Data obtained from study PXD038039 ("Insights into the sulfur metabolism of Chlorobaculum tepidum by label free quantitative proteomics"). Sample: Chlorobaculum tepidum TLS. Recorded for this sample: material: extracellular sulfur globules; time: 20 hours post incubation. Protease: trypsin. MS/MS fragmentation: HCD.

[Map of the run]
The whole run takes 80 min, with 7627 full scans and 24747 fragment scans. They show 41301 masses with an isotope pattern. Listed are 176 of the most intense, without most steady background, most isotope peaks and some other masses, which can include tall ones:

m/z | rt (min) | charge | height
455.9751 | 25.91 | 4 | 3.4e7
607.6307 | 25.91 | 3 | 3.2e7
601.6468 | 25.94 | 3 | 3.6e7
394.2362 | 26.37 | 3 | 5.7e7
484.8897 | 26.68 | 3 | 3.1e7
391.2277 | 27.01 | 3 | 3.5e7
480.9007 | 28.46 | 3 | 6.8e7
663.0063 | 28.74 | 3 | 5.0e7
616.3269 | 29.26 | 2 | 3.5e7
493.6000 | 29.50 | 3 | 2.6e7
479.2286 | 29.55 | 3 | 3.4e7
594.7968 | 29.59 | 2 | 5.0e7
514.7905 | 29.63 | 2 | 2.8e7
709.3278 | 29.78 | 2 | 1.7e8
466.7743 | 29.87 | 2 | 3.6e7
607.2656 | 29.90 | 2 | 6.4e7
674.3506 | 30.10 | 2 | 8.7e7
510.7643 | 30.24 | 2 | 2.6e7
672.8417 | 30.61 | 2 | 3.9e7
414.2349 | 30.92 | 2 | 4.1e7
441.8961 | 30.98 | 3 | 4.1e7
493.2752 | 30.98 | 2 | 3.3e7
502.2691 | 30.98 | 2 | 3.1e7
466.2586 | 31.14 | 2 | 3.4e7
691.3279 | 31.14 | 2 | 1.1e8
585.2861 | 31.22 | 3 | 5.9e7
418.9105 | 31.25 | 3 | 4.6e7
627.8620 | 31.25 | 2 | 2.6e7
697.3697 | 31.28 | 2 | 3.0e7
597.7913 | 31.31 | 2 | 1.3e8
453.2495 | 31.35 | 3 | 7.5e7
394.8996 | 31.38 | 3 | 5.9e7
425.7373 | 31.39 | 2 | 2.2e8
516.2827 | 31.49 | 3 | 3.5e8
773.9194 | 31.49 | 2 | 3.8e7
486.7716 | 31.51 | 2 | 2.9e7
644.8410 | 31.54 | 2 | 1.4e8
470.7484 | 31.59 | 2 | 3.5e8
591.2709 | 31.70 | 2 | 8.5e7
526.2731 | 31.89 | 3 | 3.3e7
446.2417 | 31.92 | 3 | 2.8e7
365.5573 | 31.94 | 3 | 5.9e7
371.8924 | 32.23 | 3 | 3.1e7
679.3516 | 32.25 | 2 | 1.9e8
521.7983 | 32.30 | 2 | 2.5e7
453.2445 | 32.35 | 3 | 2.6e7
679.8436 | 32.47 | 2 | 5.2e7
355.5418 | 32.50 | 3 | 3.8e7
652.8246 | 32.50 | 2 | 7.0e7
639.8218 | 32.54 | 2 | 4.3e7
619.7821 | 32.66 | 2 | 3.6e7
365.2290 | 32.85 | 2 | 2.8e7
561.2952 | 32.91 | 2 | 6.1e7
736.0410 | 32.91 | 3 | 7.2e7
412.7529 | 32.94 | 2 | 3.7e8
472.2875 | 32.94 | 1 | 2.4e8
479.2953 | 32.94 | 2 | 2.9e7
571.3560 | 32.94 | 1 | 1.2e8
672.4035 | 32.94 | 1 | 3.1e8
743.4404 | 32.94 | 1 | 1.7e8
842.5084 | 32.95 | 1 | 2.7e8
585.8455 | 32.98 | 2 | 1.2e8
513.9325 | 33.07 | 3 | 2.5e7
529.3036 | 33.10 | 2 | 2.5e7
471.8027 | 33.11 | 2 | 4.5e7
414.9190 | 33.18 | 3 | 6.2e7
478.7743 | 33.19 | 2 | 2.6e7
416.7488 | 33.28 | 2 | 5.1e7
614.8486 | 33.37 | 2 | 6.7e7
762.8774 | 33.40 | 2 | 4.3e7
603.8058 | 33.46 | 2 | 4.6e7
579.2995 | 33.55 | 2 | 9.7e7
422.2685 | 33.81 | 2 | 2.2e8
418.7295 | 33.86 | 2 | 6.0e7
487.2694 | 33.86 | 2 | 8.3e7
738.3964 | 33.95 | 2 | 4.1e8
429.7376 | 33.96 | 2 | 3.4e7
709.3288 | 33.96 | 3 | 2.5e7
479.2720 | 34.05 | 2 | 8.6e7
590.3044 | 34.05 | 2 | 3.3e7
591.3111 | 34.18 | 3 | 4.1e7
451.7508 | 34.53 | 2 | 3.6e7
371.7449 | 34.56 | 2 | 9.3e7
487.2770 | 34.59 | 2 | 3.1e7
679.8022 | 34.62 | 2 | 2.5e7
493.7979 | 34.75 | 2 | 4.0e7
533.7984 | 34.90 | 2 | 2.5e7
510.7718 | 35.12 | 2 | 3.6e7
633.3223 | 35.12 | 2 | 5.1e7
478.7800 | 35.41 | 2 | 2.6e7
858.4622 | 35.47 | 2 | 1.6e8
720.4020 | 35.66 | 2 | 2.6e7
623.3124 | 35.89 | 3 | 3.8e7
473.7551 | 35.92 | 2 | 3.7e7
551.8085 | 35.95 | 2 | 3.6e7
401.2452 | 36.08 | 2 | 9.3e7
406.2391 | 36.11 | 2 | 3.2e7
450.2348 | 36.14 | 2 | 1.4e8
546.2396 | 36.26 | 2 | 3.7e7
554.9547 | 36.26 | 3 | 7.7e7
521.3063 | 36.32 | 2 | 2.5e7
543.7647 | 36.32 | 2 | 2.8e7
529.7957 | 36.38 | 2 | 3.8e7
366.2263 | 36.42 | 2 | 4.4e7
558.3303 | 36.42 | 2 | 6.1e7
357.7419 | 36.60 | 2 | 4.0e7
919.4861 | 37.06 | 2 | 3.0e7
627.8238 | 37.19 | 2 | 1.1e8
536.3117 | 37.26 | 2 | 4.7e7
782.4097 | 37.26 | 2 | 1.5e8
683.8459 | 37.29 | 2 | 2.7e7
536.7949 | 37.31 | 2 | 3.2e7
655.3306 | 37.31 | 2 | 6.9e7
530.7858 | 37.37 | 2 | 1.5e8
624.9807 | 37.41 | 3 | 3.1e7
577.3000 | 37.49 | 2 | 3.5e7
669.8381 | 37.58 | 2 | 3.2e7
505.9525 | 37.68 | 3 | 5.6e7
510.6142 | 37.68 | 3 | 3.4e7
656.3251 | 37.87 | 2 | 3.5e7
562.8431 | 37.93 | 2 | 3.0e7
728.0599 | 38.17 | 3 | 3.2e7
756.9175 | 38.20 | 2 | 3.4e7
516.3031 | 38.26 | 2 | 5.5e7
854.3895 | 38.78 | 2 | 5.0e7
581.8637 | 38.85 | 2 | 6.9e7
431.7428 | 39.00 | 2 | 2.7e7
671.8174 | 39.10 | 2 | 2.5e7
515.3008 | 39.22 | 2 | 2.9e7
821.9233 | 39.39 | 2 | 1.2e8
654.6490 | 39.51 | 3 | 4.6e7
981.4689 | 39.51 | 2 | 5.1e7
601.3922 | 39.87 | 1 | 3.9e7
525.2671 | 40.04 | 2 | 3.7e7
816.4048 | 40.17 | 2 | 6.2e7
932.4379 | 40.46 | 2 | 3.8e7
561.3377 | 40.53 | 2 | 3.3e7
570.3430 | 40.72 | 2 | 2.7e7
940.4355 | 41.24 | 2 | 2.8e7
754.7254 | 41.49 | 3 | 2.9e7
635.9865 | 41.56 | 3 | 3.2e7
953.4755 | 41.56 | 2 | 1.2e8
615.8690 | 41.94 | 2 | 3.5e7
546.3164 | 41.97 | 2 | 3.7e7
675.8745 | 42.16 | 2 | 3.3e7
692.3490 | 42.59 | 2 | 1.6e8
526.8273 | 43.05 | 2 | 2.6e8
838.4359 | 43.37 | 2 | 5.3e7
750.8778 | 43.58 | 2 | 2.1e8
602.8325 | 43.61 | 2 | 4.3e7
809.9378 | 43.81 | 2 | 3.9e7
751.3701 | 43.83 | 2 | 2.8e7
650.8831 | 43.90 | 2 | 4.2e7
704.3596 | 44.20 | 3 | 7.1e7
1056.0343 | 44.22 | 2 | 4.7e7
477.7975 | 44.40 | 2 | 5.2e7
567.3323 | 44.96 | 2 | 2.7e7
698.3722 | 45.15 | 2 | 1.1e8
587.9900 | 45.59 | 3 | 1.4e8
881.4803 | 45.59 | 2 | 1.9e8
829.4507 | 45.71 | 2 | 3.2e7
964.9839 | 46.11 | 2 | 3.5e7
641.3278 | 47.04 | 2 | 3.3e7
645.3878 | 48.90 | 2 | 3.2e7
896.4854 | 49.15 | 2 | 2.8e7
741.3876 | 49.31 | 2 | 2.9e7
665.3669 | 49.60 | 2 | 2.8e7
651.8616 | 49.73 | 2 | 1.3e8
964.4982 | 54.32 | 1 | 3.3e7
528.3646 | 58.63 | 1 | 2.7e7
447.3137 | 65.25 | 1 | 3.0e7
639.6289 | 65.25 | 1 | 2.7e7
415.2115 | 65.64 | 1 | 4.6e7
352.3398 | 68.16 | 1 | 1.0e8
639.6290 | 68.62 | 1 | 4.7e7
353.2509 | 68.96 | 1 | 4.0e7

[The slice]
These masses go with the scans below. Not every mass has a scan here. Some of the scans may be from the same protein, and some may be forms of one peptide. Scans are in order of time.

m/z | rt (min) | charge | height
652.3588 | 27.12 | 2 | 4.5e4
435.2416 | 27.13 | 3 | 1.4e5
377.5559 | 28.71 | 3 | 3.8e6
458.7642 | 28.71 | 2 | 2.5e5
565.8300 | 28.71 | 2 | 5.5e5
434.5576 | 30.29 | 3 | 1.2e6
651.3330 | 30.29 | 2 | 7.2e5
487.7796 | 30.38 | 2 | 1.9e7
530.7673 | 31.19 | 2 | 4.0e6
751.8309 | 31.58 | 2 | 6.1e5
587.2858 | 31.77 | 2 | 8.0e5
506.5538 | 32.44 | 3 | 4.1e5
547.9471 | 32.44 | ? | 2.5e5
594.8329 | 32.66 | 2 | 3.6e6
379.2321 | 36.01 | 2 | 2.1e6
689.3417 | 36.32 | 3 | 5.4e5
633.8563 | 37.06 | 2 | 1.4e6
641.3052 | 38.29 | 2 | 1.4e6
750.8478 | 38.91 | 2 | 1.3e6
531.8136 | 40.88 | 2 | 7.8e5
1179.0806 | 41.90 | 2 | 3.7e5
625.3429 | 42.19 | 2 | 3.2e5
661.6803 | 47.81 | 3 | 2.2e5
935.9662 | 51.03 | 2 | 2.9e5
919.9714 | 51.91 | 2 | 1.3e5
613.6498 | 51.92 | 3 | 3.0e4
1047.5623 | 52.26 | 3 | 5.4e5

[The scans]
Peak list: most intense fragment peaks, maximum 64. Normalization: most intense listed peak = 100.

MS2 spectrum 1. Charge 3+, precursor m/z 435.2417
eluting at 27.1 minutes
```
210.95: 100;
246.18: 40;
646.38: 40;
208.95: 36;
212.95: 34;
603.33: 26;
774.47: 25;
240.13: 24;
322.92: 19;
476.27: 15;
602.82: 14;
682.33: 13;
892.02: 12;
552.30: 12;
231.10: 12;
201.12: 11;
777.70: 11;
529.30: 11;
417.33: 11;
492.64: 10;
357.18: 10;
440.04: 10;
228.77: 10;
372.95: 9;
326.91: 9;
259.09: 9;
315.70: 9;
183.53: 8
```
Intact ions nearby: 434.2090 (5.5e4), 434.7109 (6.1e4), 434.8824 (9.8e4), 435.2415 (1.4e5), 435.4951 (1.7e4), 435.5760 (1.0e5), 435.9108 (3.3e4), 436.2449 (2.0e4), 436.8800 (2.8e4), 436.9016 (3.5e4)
Putative peptide: VTAEEKAVTEVK [0.99]
Protein: Magnesium-chelatase 38 kDa subunit (bchI, Q93SW1)
Assigned peaks:
201.12,b(2)
246.18,y(2)
476.27,y(4)
552.30,y(10)^2
602.82,y(11)^2
646.38,y(6)
774.47,y(7)

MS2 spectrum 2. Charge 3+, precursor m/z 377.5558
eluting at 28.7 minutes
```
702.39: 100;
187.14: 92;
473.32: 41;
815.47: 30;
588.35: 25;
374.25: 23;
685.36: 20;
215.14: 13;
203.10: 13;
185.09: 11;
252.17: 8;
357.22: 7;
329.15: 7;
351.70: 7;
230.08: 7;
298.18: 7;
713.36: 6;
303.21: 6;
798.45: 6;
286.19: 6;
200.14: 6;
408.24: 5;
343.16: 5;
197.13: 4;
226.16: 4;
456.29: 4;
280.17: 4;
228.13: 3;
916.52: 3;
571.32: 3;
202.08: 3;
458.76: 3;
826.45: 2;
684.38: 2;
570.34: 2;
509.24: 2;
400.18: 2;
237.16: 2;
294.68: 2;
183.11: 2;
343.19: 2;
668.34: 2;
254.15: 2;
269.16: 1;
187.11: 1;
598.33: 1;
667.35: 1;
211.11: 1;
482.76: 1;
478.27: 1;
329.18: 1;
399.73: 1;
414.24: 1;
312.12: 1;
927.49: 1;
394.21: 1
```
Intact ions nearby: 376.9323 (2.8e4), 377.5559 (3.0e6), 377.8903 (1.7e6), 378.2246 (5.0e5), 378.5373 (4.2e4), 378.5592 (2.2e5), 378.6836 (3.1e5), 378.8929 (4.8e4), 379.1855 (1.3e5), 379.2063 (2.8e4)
Putative peptide: ITTINDVAKR [0.99]
Protein: Magnesium-chelatase 38 kDa subunit (bchI, Q93SW1)
Assigned peaks:
185.09,int. TT-H2O
187.14,a(2)
197.13,b(2)-H2O
200.14,int. AK
202.08,int. ND-CO
203.10,int. TT
215.14,b(2)
228.13,int. IN
230.08,int. ND
237.16,y(4)^2
286.19,y(2)-NH3
294.68,y(5)^2
298.18,b(3)-H2O
303.21,y(2)
329.15,int. NDV
329.18,int. TIN
343.16,int. IND
343.19,y(6)-NH3^2
351.70,y(6)^2
357.22,y(3)-NH3
374.25,y(3)
399.73,y(7)-NH3^2
400.18,int. NDVA
408.24,y(7)^2
414.24,int. DVAK
456.29,y(4)-NH3
458.76,y(8)^2
473.32,y(4)
570.34,y(5)-H2O
571.32,y(5)-NH3
588.35,y(5)
684.38,y(6)-H2O
685.36,y(6)-NH3
702.39,y(6)
798.45,y(7)-NH3
815.47,y(7)
916.52,y(8)

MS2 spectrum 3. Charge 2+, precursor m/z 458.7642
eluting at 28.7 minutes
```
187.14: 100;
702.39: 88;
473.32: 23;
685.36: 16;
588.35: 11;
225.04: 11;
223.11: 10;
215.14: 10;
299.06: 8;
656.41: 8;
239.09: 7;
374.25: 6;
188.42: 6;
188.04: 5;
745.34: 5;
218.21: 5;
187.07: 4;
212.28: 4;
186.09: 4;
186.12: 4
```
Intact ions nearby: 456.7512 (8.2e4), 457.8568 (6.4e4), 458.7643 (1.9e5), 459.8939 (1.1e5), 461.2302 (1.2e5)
Against scan 2, this peptide measures about 214.13 Da lighter. The two peak together, so the shorter may have broken off the longer in the ion source. The peaks in common include scan 2's y(3), y(4), y(5) and y(6).
Putative peptide: TINDVAKR [0.99]
Protein: Magnesium-chelatase 38 kDa subunit (bchI, Q93SW1)
Assigned peaks:
187.14,a(2)
215.14,b(2)
374.25,y(3)
473.32,y(4)
588.35,y(5)
685.36,y(6)-NH3
702.39,y(6)

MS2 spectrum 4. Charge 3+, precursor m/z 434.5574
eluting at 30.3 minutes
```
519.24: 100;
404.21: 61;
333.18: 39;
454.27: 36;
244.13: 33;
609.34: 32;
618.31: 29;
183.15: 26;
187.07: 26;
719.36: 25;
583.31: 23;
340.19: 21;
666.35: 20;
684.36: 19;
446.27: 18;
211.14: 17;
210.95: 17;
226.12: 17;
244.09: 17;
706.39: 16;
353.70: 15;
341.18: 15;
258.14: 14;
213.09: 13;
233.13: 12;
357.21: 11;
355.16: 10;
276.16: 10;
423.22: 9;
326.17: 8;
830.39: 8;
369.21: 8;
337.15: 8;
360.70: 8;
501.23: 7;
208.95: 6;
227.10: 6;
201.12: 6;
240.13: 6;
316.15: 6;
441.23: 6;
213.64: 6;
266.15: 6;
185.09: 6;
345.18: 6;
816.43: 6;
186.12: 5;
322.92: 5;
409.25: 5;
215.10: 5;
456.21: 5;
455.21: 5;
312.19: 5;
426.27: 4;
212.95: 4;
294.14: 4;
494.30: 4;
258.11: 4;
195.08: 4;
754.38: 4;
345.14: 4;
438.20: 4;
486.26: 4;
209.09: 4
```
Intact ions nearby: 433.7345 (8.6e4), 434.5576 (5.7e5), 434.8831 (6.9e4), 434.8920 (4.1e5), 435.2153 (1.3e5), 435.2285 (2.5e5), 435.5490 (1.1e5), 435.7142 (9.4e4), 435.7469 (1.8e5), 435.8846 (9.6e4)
Putative peptide: KDPLETVDAGEK [0.99]
Protein: Magnesium-chelatase 38 kDa subunit (bchI, Q93SW1)
Assigned peaks:
183.15,int. PL-CO
185.09,int. DP-CO
187.07,int. DA
201.12,int. TV
211.14,int. PL
213.09,int. DP
215.10,int. VD
226.12,b(2)-H2O
227.10,b(2)-NH3
244.09,int. DAG
244.13,b(2)
258.11,int. AGE
258.14,y(2)-H2O
276.16,y(2)
316.15,y(3)-NH3
326.17,int. DPL
333.18,y(3)
340.19,int. PLE
341.18,b(3)
404.21,y(4)
426.27,a(4)
441.23,int. PLET
454.27,b(4)
455.21,int. DPLE
501.23,y(5)-H2O
519.24,y(5)
583.31,b(5)
618.31,y(6)
666.35,b(6)-H2O
684.36,b(6)
719.36,y(7)
830.39,y(8)-H2O

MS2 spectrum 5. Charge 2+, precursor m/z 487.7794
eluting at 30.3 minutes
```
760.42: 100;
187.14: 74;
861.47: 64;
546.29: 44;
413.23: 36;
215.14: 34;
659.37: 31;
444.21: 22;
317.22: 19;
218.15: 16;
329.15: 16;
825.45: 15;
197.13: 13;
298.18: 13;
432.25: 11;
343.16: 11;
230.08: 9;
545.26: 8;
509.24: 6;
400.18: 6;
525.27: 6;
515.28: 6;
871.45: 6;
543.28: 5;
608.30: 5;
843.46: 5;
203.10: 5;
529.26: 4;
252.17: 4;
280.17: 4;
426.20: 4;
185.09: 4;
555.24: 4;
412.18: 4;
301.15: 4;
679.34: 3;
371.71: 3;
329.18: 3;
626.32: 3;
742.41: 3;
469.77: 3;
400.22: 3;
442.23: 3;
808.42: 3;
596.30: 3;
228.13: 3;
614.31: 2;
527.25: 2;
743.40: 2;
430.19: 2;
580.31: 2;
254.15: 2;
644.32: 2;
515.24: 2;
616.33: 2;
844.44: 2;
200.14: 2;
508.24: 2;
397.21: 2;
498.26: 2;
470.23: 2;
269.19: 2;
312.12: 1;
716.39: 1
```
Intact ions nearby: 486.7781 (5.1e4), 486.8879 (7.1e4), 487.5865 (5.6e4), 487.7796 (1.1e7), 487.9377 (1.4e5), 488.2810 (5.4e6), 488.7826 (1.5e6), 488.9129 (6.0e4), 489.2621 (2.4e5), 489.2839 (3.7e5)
Relative to scan 2, the neutral mass is about 156.10 Da lighter. Shared peaks include that scan's b(2). Shifted by that mass: scan 2's y(3) to 218.15 (y(2) here), y(4) to 317.22 (y(3) here), y(5) to 432.25 (y(4) here), y(6) to 546.29 (y(5) here), y(7) to 659.37 (y(6) here).
Putative peptide: ITTINDVAK [0.99]
Protein: Magnesium-chelatase 38 kDa subunit (bchI, Q93SW1)
Assigned peaks:
185.09,int. TT-H2O
187.14,a(2)
197.13,b(2)-H2O
200.14,y(2)-H2O
203.10,int. TT
215.14,b(2)
218.15,y(2)
228.13,int. IN
230.08,int. ND
298.18,b(3)-H2O
317.22,y(3)
329.15,int. NDV
329.18,int. TIN
343.16,int. IND
371.71,y(7)-H2O^2
400.18,int. NDVA
432.25,y(4)
442.23,int. INDV
444.21,int. TIND
529.26,y(5)-NH3
546.29,y(5)
659.37,y(6)
742.41,y(7)-H2O
743.40,y(7)-NH3
760.42,y(7)
843.46,y(8)-H2O
844.44,y(8)-NH3
861.47,y(8)

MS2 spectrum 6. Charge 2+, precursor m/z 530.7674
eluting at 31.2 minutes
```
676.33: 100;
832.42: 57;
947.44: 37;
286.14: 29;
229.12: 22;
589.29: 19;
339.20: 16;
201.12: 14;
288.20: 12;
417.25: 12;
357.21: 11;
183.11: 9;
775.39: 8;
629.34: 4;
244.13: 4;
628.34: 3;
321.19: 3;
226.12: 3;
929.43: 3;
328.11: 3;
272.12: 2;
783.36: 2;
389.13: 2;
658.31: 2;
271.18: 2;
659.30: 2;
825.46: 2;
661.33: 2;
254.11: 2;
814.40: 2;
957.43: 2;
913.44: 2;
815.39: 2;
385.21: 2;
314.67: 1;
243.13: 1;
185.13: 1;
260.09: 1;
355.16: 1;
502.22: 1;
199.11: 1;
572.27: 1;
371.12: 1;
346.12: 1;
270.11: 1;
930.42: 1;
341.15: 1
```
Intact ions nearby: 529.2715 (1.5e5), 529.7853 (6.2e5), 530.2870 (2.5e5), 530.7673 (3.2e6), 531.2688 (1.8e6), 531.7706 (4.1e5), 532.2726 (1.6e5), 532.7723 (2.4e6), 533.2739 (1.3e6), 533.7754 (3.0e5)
Putative peptide: LDGVSGDELR [0.99]
Protein: Alanine--tRNA ligase (alaS, Q8KG04)
Assigned peaks:
201.12,a(2)
226.12,int. GVS-H2O
229.12,b(2)
243.13,int. EL
244.13,int. GVS
260.09,int. SGD
271.18,y(2)-NH3
272.12,int. DGV
286.14,b(3)
288.20,y(2)
357.21,a(4)
385.21,b(4)
389.13,int. SGDE
417.25,y(3)
572.27,y(5)-NH3
589.29,y(5)
658.31,y(6)-H2O
659.30,y(6)-NH3
676.33,y(6)
775.39,y(7)
814.40,y(8)-H2O
815.39,y(8)-NH3
832.42,y(8)
929.43,y(9)-H2O
930.42,y(9)-NH3
947.44,y(9)

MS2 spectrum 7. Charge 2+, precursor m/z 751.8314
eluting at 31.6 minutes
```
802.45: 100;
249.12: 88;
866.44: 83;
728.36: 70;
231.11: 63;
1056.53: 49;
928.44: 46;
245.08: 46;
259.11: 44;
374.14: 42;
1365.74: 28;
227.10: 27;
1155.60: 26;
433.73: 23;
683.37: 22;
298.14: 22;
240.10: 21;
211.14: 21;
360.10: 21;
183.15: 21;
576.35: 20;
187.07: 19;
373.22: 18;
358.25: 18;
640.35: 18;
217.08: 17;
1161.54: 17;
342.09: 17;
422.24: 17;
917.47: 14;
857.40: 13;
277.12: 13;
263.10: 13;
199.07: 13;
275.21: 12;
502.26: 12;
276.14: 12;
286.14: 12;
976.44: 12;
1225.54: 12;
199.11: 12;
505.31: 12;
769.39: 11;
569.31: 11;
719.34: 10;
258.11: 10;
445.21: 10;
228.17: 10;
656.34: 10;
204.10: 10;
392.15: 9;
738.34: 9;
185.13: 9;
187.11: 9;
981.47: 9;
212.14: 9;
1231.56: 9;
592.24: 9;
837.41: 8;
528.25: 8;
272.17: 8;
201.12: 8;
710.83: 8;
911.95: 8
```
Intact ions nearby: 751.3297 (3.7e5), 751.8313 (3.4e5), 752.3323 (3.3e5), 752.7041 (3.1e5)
Putative peptide: EFDEDPEAFM(+15.99)KK at M+1 [0.99]
Protein: Magnesium-chelatase 38 kDa subunit (bchI, Q93SW1)
Assigned peaks:
249.12,a(2)
259.11,b(2)-H2O
275.21,y(2)
277.12,b(2)
298.14,int. PEA
342.09,int. DED-H2O
358.25,y(3)-CH4SO
360.10,int. DED
374.14,b(3)-H2O
392.15,b(3)
422.24,y(3)
433.73,y(7)^2
445.21,int. PEAF
505.31,y(4)-CH4SO
569.31,y(4)
576.35,y(5)-CH4SO
592.24,int. PEAFM(+15.99)
640.35,y(5)
769.39,y(6)
802.45,y(7)-CH4SO
866.44,y(7)
917.47,y(8)-CH4SO
981.47,y(8)
1161.54,y(10)-CH4SO
1225.54,y(10)

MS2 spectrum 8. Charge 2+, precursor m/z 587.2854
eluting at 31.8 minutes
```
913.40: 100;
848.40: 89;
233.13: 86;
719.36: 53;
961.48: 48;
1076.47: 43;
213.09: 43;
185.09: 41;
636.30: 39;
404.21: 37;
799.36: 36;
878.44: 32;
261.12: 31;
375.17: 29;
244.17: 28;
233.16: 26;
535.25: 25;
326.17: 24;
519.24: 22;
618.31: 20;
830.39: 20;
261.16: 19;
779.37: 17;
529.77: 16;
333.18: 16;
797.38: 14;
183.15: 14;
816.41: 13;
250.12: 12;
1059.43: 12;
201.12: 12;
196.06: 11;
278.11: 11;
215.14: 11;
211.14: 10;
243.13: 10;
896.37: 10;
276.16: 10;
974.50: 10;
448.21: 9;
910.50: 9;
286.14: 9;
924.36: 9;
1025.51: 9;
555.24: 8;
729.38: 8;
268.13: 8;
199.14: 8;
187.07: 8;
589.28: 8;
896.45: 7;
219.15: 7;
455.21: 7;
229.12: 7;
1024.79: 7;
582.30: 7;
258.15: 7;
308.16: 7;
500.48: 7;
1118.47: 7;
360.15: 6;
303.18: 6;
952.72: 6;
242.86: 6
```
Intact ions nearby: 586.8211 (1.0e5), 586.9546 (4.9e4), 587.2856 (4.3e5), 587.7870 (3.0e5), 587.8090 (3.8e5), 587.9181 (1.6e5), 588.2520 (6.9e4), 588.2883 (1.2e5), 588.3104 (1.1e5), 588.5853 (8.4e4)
Compared with scan 4, this peptide measures about 128.09 Da lighter. The peaks in common include that scan's y(2), y(3), y(4), y(5), y(6) and y(7). Shifted by that mass: scan 4's b(3) to 213.09 (b(2) here), b(4) to 326.17 (b(3) here), b(5) to 455.21 (b(4) here).
Putative peptide: DPLETVDAGEK [0.99]
Protein: Magnesium-chelatase 38 kDa subunit (bchI, Q93SW1)
Assigned peaks:
185.09,a(2)
213.09,b(2)
258.15,y(2)-H2O
276.16,y(2)
286.14,int. VDA
308.16,b(3)-H2O
326.17,b(3)
333.18,y(3)
404.21,y(4)
455.21,b(4)
519.24,y(5)
529.77,y(10)^2
618.31,y(6)
719.36,y(7)
830.39,y(8)-H2O
848.40,y(8)
961.48,y(9)

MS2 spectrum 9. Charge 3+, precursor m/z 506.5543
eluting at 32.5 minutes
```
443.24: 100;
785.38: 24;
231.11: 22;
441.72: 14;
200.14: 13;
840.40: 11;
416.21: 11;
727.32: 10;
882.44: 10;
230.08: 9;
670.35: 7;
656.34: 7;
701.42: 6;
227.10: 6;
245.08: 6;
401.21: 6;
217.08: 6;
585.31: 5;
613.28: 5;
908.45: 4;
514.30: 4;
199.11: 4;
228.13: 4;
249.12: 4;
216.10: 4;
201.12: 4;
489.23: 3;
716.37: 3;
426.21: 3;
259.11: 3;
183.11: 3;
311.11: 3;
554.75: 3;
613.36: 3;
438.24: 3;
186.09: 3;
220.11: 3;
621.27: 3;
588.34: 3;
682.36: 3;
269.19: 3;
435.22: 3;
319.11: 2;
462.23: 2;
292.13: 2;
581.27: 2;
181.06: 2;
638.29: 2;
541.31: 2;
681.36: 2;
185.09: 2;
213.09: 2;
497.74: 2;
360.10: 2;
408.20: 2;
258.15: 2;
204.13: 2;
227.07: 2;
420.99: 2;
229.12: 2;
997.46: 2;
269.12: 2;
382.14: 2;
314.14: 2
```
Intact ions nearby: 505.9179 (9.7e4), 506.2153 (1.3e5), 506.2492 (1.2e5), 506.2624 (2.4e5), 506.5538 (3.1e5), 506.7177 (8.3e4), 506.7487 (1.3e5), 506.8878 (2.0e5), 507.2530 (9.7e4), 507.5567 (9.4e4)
Putative peptide: EFDEDPEAFM(+31.99)KK [0.85]
Protein: Magnesium-chelatase 38 kDa subunit (bchI, Q93SW1)
Assigned peaks:
249.12,a(2)
259.11,b(2)-H2O
438.24,y(3)
441.72,y(7)^2
554.75,y(9)-H2O^2
585.31,y(4)
621.27,y(10)^2
656.34,y(5)
785.38,y(6)
882.44,y(7)
997.46,y(8)

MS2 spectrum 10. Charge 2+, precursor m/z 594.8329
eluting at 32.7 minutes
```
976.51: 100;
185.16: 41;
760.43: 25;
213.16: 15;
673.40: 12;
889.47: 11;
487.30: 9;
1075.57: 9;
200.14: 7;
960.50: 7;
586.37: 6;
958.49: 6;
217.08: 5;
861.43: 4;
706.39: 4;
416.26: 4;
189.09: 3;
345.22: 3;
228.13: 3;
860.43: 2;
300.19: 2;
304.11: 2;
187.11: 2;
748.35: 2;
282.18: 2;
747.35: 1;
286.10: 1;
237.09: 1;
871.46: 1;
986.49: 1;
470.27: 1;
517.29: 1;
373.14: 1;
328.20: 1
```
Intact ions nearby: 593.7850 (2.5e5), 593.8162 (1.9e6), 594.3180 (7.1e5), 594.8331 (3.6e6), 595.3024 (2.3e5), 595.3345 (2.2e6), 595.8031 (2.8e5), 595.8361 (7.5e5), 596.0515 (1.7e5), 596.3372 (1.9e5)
Putative peptide: IVSESSVAAGIR [0.99]
Protein: Alanine--tRNA ligase (alaS, Q8KG04)
Assigned peaks:
185.16,a(2)
187.11,int. VS
189.09,int. SE-CO
213.16,b(2)
217.08,int. SE
282.18,b(3)-H2O
286.10,int. SES-H2O
300.19,b(3)
304.11,int. SES
328.20,y(3)-NH3
345.22,y(3)
416.26,y(4)
470.27,y(5)-NH3
487.30,y(5)
586.37,y(6)
673.40,y(7)
760.43,y(8)
871.46,y(9)-H2O
889.47,y(9)
958.49,y(10)-H2O
976.51,y(10)
1075.57,y(11)

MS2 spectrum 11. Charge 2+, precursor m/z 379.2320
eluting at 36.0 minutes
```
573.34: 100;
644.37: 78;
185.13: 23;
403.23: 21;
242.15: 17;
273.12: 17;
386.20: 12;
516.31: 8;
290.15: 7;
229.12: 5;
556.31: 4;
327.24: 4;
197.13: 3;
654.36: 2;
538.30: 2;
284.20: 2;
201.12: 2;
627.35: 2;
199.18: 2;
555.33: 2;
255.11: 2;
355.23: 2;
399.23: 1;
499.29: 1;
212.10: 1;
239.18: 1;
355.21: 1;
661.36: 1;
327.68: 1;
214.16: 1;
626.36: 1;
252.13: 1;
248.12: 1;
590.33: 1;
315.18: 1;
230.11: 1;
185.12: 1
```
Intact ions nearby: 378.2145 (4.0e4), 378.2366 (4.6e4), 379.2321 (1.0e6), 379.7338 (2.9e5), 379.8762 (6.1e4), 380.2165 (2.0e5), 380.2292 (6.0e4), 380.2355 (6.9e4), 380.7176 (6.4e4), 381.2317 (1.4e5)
Putative peptide: LAGLLDR [0.99]
Protein: Alanine--tRNA ligase (alaS, Q8KG04)
Assigned peaks:
185.13,b(2)
201.12,int. LD-CO
214.16,a(3)
229.12,int. LD
242.15,b(3)
273.12,y(2)-NH3
284.20,int. GLL
290.15,y(2)
327.24,a(4)
355.23,b(4)
386.20,y(3)-NH3
399.23,int. GLLD
403.23,y(3)
499.29,y(4)-NH3
516.31,y(4)
555.33,y(5)-H2O
556.31,y(5)-NH3
573.34,y(5)
626.36,y(6)-H2O
627.35,y(6)-NH3
644.37,y(6)

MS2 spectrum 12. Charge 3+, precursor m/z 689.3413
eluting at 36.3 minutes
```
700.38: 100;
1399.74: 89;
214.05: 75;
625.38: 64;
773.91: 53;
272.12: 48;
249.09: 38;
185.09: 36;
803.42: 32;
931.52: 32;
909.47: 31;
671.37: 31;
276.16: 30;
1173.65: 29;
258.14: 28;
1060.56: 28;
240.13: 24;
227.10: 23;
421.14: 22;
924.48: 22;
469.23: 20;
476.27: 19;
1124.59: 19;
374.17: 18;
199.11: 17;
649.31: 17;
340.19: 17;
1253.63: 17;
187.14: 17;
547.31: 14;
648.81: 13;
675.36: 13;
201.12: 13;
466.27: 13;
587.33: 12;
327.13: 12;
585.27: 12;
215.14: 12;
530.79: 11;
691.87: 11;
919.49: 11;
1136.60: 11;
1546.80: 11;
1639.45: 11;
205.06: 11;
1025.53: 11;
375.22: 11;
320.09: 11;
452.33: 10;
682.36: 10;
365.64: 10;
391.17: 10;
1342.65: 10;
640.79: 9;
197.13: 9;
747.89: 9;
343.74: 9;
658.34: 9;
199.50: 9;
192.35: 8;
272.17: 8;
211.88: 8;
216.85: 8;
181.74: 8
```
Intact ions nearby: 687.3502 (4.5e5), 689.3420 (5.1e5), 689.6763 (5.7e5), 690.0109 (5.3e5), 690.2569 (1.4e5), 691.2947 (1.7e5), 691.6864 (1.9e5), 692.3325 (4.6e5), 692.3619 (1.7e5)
Putative peptide: TM(+15.99)GDVFPELEKQQATVEK [0.99]
Protein: Alanine--tRNA ligase (alaS, Q8KG04)
Assigned peaks:
185.09,b(2)-CH4SO
199.11,int. PE-CO
201.12,int. TV
205.06,int. M(+15.99)G
227.10,int. PE
249.09,b(2)
258.14,y(2)-H2O
272.12,int. GDV
276.16,y(2)
320.09,int. M(+15.99)GD
340.19,int. PEL
374.17,int. FPE
375.22,y(3)
421.14,b(4)
466.27,y(8)^2
469.23,int. PELE
476.27,y(4)
530.79,y(9)^2
547.31,y(5)
587.33,y(10)^2
658.34,y(6)-NH3
675.36,y(6)
700.38,y(12)^2
773.91,y(13)^2
803.42,y(7)
909.47,y(16)^2
931.52,y(8)
1060.56,y(9)
1173.65,y(10)
1399.74,y(12)
1546.80,y(13)

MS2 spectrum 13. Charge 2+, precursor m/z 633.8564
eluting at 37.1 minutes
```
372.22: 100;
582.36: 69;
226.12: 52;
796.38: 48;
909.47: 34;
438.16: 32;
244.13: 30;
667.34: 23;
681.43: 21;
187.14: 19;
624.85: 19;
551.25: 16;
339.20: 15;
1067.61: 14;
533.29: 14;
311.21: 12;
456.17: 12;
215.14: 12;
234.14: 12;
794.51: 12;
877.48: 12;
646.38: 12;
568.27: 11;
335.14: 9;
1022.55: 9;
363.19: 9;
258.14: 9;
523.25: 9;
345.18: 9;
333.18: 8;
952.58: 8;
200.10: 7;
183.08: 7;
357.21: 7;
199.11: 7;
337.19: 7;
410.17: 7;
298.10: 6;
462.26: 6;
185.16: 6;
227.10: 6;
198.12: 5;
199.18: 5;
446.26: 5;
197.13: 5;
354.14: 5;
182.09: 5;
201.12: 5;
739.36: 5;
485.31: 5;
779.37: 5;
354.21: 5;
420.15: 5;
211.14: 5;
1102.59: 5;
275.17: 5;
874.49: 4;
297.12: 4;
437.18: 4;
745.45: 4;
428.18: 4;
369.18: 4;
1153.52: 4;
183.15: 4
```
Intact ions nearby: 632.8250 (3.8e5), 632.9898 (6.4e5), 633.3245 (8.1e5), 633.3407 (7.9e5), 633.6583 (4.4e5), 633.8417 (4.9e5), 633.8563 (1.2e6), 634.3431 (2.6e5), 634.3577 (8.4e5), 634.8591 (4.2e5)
Putative peptide: QADGTLVPLPQK [0.99]
Protein: Alanine--tRNA ligase (alaS, Q8KG04)
Assigned peaks:
182.09,b(2)-H2O
183.08,b(2)-NH3
183.15,int. PL-CO
187.14,int. TL-CO
197.13,int. VP
198.12,int. PQ-CO
200.10,b(2)
211.14,int. PL
215.14,int. TL
226.12,int. PQ
258.14,y(2)-NH3
275.17,y(2)
297.12,b(3)-H2O
298.10,b(3)-NH3
339.20,int. LPQ
354.14,b(4)-H2O
354.21,y(3)-H2O
372.22,y(3)
456.17,b(5)-NH3
485.31,y(4)
568.27,b(6)-H2O
582.36,y(5)
624.85,prec-H2O^2
667.34,b(7)-H2O
681.43,y(6)
794.51,y(7)
877.48,b(9)-H2O
952.58,y(9)
1067.61,y(10)
1102.59,b(11)-H2O

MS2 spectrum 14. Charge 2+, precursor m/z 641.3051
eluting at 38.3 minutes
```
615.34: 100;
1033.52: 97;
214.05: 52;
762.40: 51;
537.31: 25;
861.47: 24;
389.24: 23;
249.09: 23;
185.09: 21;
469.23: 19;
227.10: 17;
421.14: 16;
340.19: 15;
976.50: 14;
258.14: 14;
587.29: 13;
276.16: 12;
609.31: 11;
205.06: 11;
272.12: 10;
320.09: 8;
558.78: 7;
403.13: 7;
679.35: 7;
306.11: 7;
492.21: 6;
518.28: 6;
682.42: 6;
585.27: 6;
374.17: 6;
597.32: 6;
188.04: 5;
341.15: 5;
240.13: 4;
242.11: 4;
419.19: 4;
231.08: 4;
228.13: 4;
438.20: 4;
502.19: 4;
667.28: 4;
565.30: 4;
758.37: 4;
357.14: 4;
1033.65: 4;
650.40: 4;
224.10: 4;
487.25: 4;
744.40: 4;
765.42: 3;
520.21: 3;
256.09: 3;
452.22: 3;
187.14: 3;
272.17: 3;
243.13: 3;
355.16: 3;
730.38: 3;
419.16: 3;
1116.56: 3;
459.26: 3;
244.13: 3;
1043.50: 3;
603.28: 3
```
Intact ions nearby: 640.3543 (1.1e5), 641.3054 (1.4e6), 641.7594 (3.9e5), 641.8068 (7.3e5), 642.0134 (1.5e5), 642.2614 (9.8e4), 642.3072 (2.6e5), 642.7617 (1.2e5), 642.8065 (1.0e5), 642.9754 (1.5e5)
Relative to scan 12, the neutral mass is about 784.41 Da lighter. Shared peaks include that scan's b(2), b(4) and y(2). Shifted by that mass: scan 12's y(10) to 389.24 (y(3) here), y(12) to 615.34 (y(5) here), y(13) to 762.40 (y(6) here).
Putative peptide: TM(+15.99)GDVFPELEK [0.99]
Protein: Alanine--tRNA ligase (alaS, Q8KG04)
Assigned peaks:
185.09,b(2)-CH4SO
205.06,int. M(+15.99)G
227.10,int. PE
231.08,b(2)-H2O
242.11,b(3)-CH4SO
243.13,int. EL
249.09,b(2)
258.14,y(2)-H2O
272.12,int. GDV
276.16,y(2)
306.11,b(3)
320.09,int. M(+15.99)GD
340.19,int. PEL
357.14,b(4)-CH4SO
374.17,int. FPE
389.24,y(3)
403.13,b(4)-H2O
419.16,int. M(+15.99)GDV
419.19,int. GDVF
421.14,b(4)
469.23,int. PELE
487.25,int. FPEL
492.21,a(5)
502.19,b(5)-H2O
518.28,y(4)
520.21,b(5)
597.32,y(5)-H2O
603.28,b(6)-CH4SO
609.31,prec-CH4SO^2
615.34,y(5)
667.28,b(6)
744.40,y(6)-H2O
762.40,y(6)
861.47,y(7)
976.50,y(8)
1033.52,y(9)
1116.56,y(10)-CH4SO

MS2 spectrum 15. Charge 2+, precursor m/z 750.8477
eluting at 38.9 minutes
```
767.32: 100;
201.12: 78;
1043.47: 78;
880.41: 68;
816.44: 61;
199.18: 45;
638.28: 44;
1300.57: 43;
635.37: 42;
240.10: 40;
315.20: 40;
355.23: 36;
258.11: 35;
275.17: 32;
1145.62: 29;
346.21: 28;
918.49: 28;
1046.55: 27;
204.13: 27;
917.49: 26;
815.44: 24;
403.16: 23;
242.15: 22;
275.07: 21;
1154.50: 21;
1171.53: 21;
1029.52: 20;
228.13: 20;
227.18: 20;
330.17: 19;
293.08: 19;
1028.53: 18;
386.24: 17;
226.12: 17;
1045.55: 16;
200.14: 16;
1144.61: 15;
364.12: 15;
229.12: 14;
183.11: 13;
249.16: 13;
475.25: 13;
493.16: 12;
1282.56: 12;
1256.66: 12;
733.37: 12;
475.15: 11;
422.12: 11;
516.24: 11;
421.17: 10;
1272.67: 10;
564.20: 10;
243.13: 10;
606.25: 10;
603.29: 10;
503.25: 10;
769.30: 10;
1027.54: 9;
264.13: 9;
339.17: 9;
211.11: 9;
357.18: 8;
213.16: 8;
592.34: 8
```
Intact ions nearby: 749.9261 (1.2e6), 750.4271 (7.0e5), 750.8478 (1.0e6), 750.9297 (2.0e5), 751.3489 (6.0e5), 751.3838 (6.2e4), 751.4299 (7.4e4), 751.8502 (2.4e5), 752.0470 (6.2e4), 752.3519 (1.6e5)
Putative peptide: TVEQYIEM(+31.99)EAAGK [0.90]
Protein: Magnesium-chelatase 38 kDa subunit (bchI, Q93SW1)
Assigned peaks:
183.11,b(2)-H2O
201.12,b(2)
204.13,y(2)
275.17,y(3)
330.17,b(3)
339.17,int. VEQ-H2O
346.21,y(4)
357.18,int. VEQ
364.12,int. M(+31.99)EA
403.16,int. EQY-H2O
421.17,int. EQY
422.12,int. EM(+31.99)E
475.25,y(5)
493.16,int. EM(+31.99)EA
638.28,y(6)
767.32,y(7)
880.41,y(8)
1043.47,y(9)
1154.50,y(10)-NH3
1171.53,y(10)
1282.56,y(11)-H2O
1300.57,y(11)

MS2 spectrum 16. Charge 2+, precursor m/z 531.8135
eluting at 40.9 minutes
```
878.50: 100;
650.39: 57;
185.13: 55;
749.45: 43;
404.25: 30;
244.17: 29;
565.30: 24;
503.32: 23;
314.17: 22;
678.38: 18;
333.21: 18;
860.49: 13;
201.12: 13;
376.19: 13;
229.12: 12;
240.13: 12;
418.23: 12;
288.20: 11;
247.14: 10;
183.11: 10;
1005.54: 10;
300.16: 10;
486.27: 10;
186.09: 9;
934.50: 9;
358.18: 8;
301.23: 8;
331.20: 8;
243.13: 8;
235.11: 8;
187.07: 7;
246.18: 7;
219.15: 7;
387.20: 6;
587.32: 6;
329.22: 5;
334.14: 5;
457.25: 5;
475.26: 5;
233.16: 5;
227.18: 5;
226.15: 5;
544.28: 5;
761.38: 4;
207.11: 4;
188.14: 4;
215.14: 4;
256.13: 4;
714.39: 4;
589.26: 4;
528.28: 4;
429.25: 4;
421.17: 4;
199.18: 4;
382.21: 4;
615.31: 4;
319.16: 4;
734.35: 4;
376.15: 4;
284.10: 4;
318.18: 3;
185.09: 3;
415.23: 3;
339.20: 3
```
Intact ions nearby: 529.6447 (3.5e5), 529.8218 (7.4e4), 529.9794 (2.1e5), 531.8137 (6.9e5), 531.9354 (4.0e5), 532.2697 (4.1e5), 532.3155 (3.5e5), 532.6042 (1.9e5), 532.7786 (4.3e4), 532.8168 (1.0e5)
Putative peptide: AIEVFVASVK [0.99]
Protein: Alanine--tRNA ligase (alaS, Q8KG04)
Assigned peaks:
185.13,b(2)
201.12,int. EV-CO
215.14,int. IE-CO
219.15,int. VF-CO
229.12,int. EV
243.13,int. IE
246.18,y(2)
247.14,int. VF
314.17,b(3)
318.18,int. FVA
333.21,y(3)
358.18,int. EVF-H2O
376.19,int. EVF
404.25,y(4)
475.26,int. EVFV
503.32,y(5)
650.39,y(6)
749.45,y(7)
860.49,y(8)-H2O
878.50,y(8)

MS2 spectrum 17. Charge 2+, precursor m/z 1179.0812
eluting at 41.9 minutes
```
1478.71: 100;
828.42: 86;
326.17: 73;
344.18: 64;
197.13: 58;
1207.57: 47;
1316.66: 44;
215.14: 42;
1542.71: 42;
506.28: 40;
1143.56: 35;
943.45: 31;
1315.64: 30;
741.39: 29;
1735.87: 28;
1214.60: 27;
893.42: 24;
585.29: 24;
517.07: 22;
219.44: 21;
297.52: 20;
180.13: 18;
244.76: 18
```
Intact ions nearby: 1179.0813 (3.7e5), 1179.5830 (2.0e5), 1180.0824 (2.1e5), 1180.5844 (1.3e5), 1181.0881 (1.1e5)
Putative peptide: ITELTGTVYTASLDSPSDIAM(+15.99)R [0.60]
Protein: Alanine--tRNA ligase (alaS, Q8KG04), if the peptide is right
Assigned peaks:
197.13,b(2)-H2O
215.14,b(2)
326.17,b(3)-H2O
344.18,b(3)
506.28,y(4)
741.39,y(7)-CH4SO
828.42,y(8)-CH4SO
943.45,y(9)-CH4SO
1143.56,y(11)-CH4SO
1207.57,y(11)
1214.60,y(12)-CH4SO
1478.71,y(14)-CH4SO
1542.71,y(14)

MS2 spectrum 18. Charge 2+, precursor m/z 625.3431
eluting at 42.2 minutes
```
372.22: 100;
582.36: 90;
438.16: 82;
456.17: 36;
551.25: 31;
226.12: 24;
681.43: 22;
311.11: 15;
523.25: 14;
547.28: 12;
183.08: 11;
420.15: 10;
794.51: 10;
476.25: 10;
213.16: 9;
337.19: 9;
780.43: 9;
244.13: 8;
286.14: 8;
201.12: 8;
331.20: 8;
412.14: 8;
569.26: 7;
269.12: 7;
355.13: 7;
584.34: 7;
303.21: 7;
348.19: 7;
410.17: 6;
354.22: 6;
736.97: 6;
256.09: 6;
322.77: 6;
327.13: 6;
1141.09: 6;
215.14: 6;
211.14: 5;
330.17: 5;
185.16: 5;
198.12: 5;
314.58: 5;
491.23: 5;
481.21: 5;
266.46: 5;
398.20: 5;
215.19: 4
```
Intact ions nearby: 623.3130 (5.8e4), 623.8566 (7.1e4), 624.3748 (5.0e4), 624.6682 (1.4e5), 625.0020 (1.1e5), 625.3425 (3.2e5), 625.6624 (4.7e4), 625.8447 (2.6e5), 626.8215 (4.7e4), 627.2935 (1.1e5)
Compared with scan 13, the neutral mass is about 17.03 Da lighter. Shared peaks include that scan's y(3), y(5), y(6) and y(7). Shifted by that mass: scan 13's b(2) to 183.08.
Putative peptide: (-17.03)-QADGTLVPLPQK [0.99]
Protein: Alanine--tRNA ligase (alaS, Q8KG04)
Assigned peaks:
183.08,b(2)
185.16,int. LV-CO
198.12,int. PQ-CO
211.14,int. PL
213.16,int. LV
215.14,int. TL
226.12,int. PQ
327.13,a(4)
354.22,y(3)-H2O
355.13,b(4)
372.22,y(3)
438.16,b(5)-H2O
456.17,b(5)
551.25,b(6)-H2O
569.26,b(6)
582.36,y(5)
681.43,y(6)
794.51,y(7)

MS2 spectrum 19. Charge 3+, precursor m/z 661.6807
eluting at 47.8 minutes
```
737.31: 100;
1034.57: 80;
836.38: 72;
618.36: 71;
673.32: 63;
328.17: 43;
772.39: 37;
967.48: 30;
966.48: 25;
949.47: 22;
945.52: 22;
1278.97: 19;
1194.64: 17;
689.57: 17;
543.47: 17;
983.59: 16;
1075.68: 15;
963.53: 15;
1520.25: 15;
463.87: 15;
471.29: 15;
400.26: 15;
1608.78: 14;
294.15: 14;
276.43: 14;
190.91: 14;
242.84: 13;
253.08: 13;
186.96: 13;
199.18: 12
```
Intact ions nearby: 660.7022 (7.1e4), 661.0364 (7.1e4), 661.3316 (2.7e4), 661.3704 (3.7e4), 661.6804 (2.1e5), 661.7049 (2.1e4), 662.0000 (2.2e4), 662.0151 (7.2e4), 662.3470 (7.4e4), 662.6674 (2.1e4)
Putative peptide: KSALAFPFTAIVGQEEM(+15.99)K [0.90]
Protein: Magnesium-chelatase 38 kDa subunit (bchI, Q93SW1)
Assigned peaks:
294.15,y(2)
400.26,b(4)
471.29,b(5)
618.36,b(6)
673.32,y(6)-CH4SO
737.31,y(6)
772.39,y(7)-CH4SO
836.38,y(7)
945.52,b(9)-H2O
949.47,y(8)
963.53,b(9)
1034.57,b(10)

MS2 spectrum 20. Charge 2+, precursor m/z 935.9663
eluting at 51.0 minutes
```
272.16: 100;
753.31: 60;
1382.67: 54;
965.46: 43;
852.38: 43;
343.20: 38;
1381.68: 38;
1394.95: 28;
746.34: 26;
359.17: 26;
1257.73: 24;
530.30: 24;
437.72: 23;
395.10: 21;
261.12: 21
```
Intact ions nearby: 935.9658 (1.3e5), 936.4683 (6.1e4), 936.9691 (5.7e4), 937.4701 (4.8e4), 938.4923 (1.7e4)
Putative peptide: SALAFPFTAIVGQEEM(+31.99)K [0.35]
Protein: Magnesium-chelatase 38 kDa subunit (bchI, Q93SW1), if the peptide is right
Assigned peaks:
272.16,b(3)
343.20,b(4)
530.30,int. PFTAI
753.31,y(6)
852.38,y(7)
965.46,y(8)
1381.68,y(12)
1382.67,y(12) isotope

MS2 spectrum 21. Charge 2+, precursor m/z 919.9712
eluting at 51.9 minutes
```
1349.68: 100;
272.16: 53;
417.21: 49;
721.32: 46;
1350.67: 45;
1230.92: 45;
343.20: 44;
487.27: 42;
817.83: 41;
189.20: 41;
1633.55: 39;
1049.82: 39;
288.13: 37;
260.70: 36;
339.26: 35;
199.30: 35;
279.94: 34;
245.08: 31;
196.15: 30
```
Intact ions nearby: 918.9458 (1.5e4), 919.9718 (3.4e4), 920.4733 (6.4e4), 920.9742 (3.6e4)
Putative peptide: SALAFPFTAIVGQEEMK [0.90]
Protein: Magnesium-chelatase 38 kDa subunit (bchI, Q93SW1)
Assigned peaks:
272.16,b(3)
343.20,b(4)
417.21,int. PFTA
721.32,y(6)
1349.68,y(12)

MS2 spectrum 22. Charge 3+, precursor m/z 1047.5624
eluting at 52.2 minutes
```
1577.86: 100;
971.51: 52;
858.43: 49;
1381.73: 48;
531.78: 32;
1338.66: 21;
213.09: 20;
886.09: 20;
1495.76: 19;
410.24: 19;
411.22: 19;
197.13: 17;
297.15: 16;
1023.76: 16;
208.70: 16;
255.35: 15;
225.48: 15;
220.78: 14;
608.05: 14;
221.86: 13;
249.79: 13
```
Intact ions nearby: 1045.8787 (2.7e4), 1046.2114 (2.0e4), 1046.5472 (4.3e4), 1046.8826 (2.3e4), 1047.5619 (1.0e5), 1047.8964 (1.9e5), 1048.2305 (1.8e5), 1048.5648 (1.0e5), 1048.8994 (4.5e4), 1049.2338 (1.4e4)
Putative peptide: GAPAIKPEDVETELIPVPVVDLPLGATEDR [0.60]
Protein: Magnesium-chelatase 38 kDa subunit (bchI, Q93SW1), if the peptide is right
Assigned peaks:
197.13,int. PV
297.15,b(4)
410.24,b(5)
411.22,int. PVVD
858.43,y(8)
971.51,y(9)
1381.73,y(13)
1577.86,y(15)

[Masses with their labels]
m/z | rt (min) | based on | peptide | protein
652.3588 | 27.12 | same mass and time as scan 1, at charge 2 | VTAEEKAVTEVK | bchI
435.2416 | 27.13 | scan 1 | VTAEEKAVTEVK | bchI
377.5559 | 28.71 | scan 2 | ITTINDVAKR | bchI
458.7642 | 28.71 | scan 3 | TINDVAKR | bchI
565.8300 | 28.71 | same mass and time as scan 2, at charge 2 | ITTINDVAKR | bchI
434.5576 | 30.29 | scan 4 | KDPLETVDAGEK | bchI
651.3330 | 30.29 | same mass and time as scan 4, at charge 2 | KDPLETVDAGEK | bchI
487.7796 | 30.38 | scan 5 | ITTINDVAK | bchI
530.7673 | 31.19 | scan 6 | LDGVSGDELR | alaS
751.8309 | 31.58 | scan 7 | EFDEDPEAFM(+15.99)KK at M+1 | bchI
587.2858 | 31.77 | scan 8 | DPLETVDAGEK | bchI
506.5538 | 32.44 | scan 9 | EFDEDPEAFM(+31.99)KK | bchI
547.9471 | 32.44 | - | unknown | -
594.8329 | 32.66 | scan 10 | IVSESSVAAGIR | alaS
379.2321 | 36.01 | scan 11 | LAGLLDR | alaS
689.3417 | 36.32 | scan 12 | TM(+15.99)GDVFPELEKQQATVEK | alaS
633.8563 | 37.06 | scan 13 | QADGTLVPLPQK | alaS
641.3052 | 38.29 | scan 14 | TM(+15.99)GDVFPELEK | alaS
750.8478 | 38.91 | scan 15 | TVEQYIEM(+31.99)EAAGK | bchI
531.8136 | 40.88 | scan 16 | AIEVFVASVK | alaS
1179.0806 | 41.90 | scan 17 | ITELTGTVYTASLDSPSDIAM(+15.99)R (uncertain) | alaS, if the peptide is right
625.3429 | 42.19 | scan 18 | (-17.03)-QADGTLVPLPQK | alaS
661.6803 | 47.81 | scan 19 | KSALAFPFTAIVGQEEM(+15.99)K | bchI
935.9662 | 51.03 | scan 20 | SALAFPFTAIVGQEEM(+31.99)K (only a guess) | bchI, if the peptide is right
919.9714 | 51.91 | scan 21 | SALAFPFTAIVGQEEMK | bchI
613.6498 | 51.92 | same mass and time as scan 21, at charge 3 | SALAFPFTAIVGQEEMK | bchI
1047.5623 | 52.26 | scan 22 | GAPAIKPEDVETELIPVPVVDLPLGATEDR (uncertain) | bchI, if the peptide is right

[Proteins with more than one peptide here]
- Scans 1, 2, 3, 4, 5, 7, 8, 9, 15, 19 and 21: 10 peptides of Magnesium-chelatase 38 kDa subunit (bchI, Q93SW1). These scans cover residues 26-37, 44-61, 111-123, 251-260, 269-280 and 365-376 of its 392 residues. Scans 20 and 22 may belong here too.
- Scans 6, 10, 11, 12, 13, 14, 16 and 18: 7 peptides of Alanine--tRNA ligase (alaS, Q8KG04). These scans cover residues 209-220, 334-351, 688-699, 758-764, 785-794 and 872-881 of its 885 residues. Scan 17 may belong here too.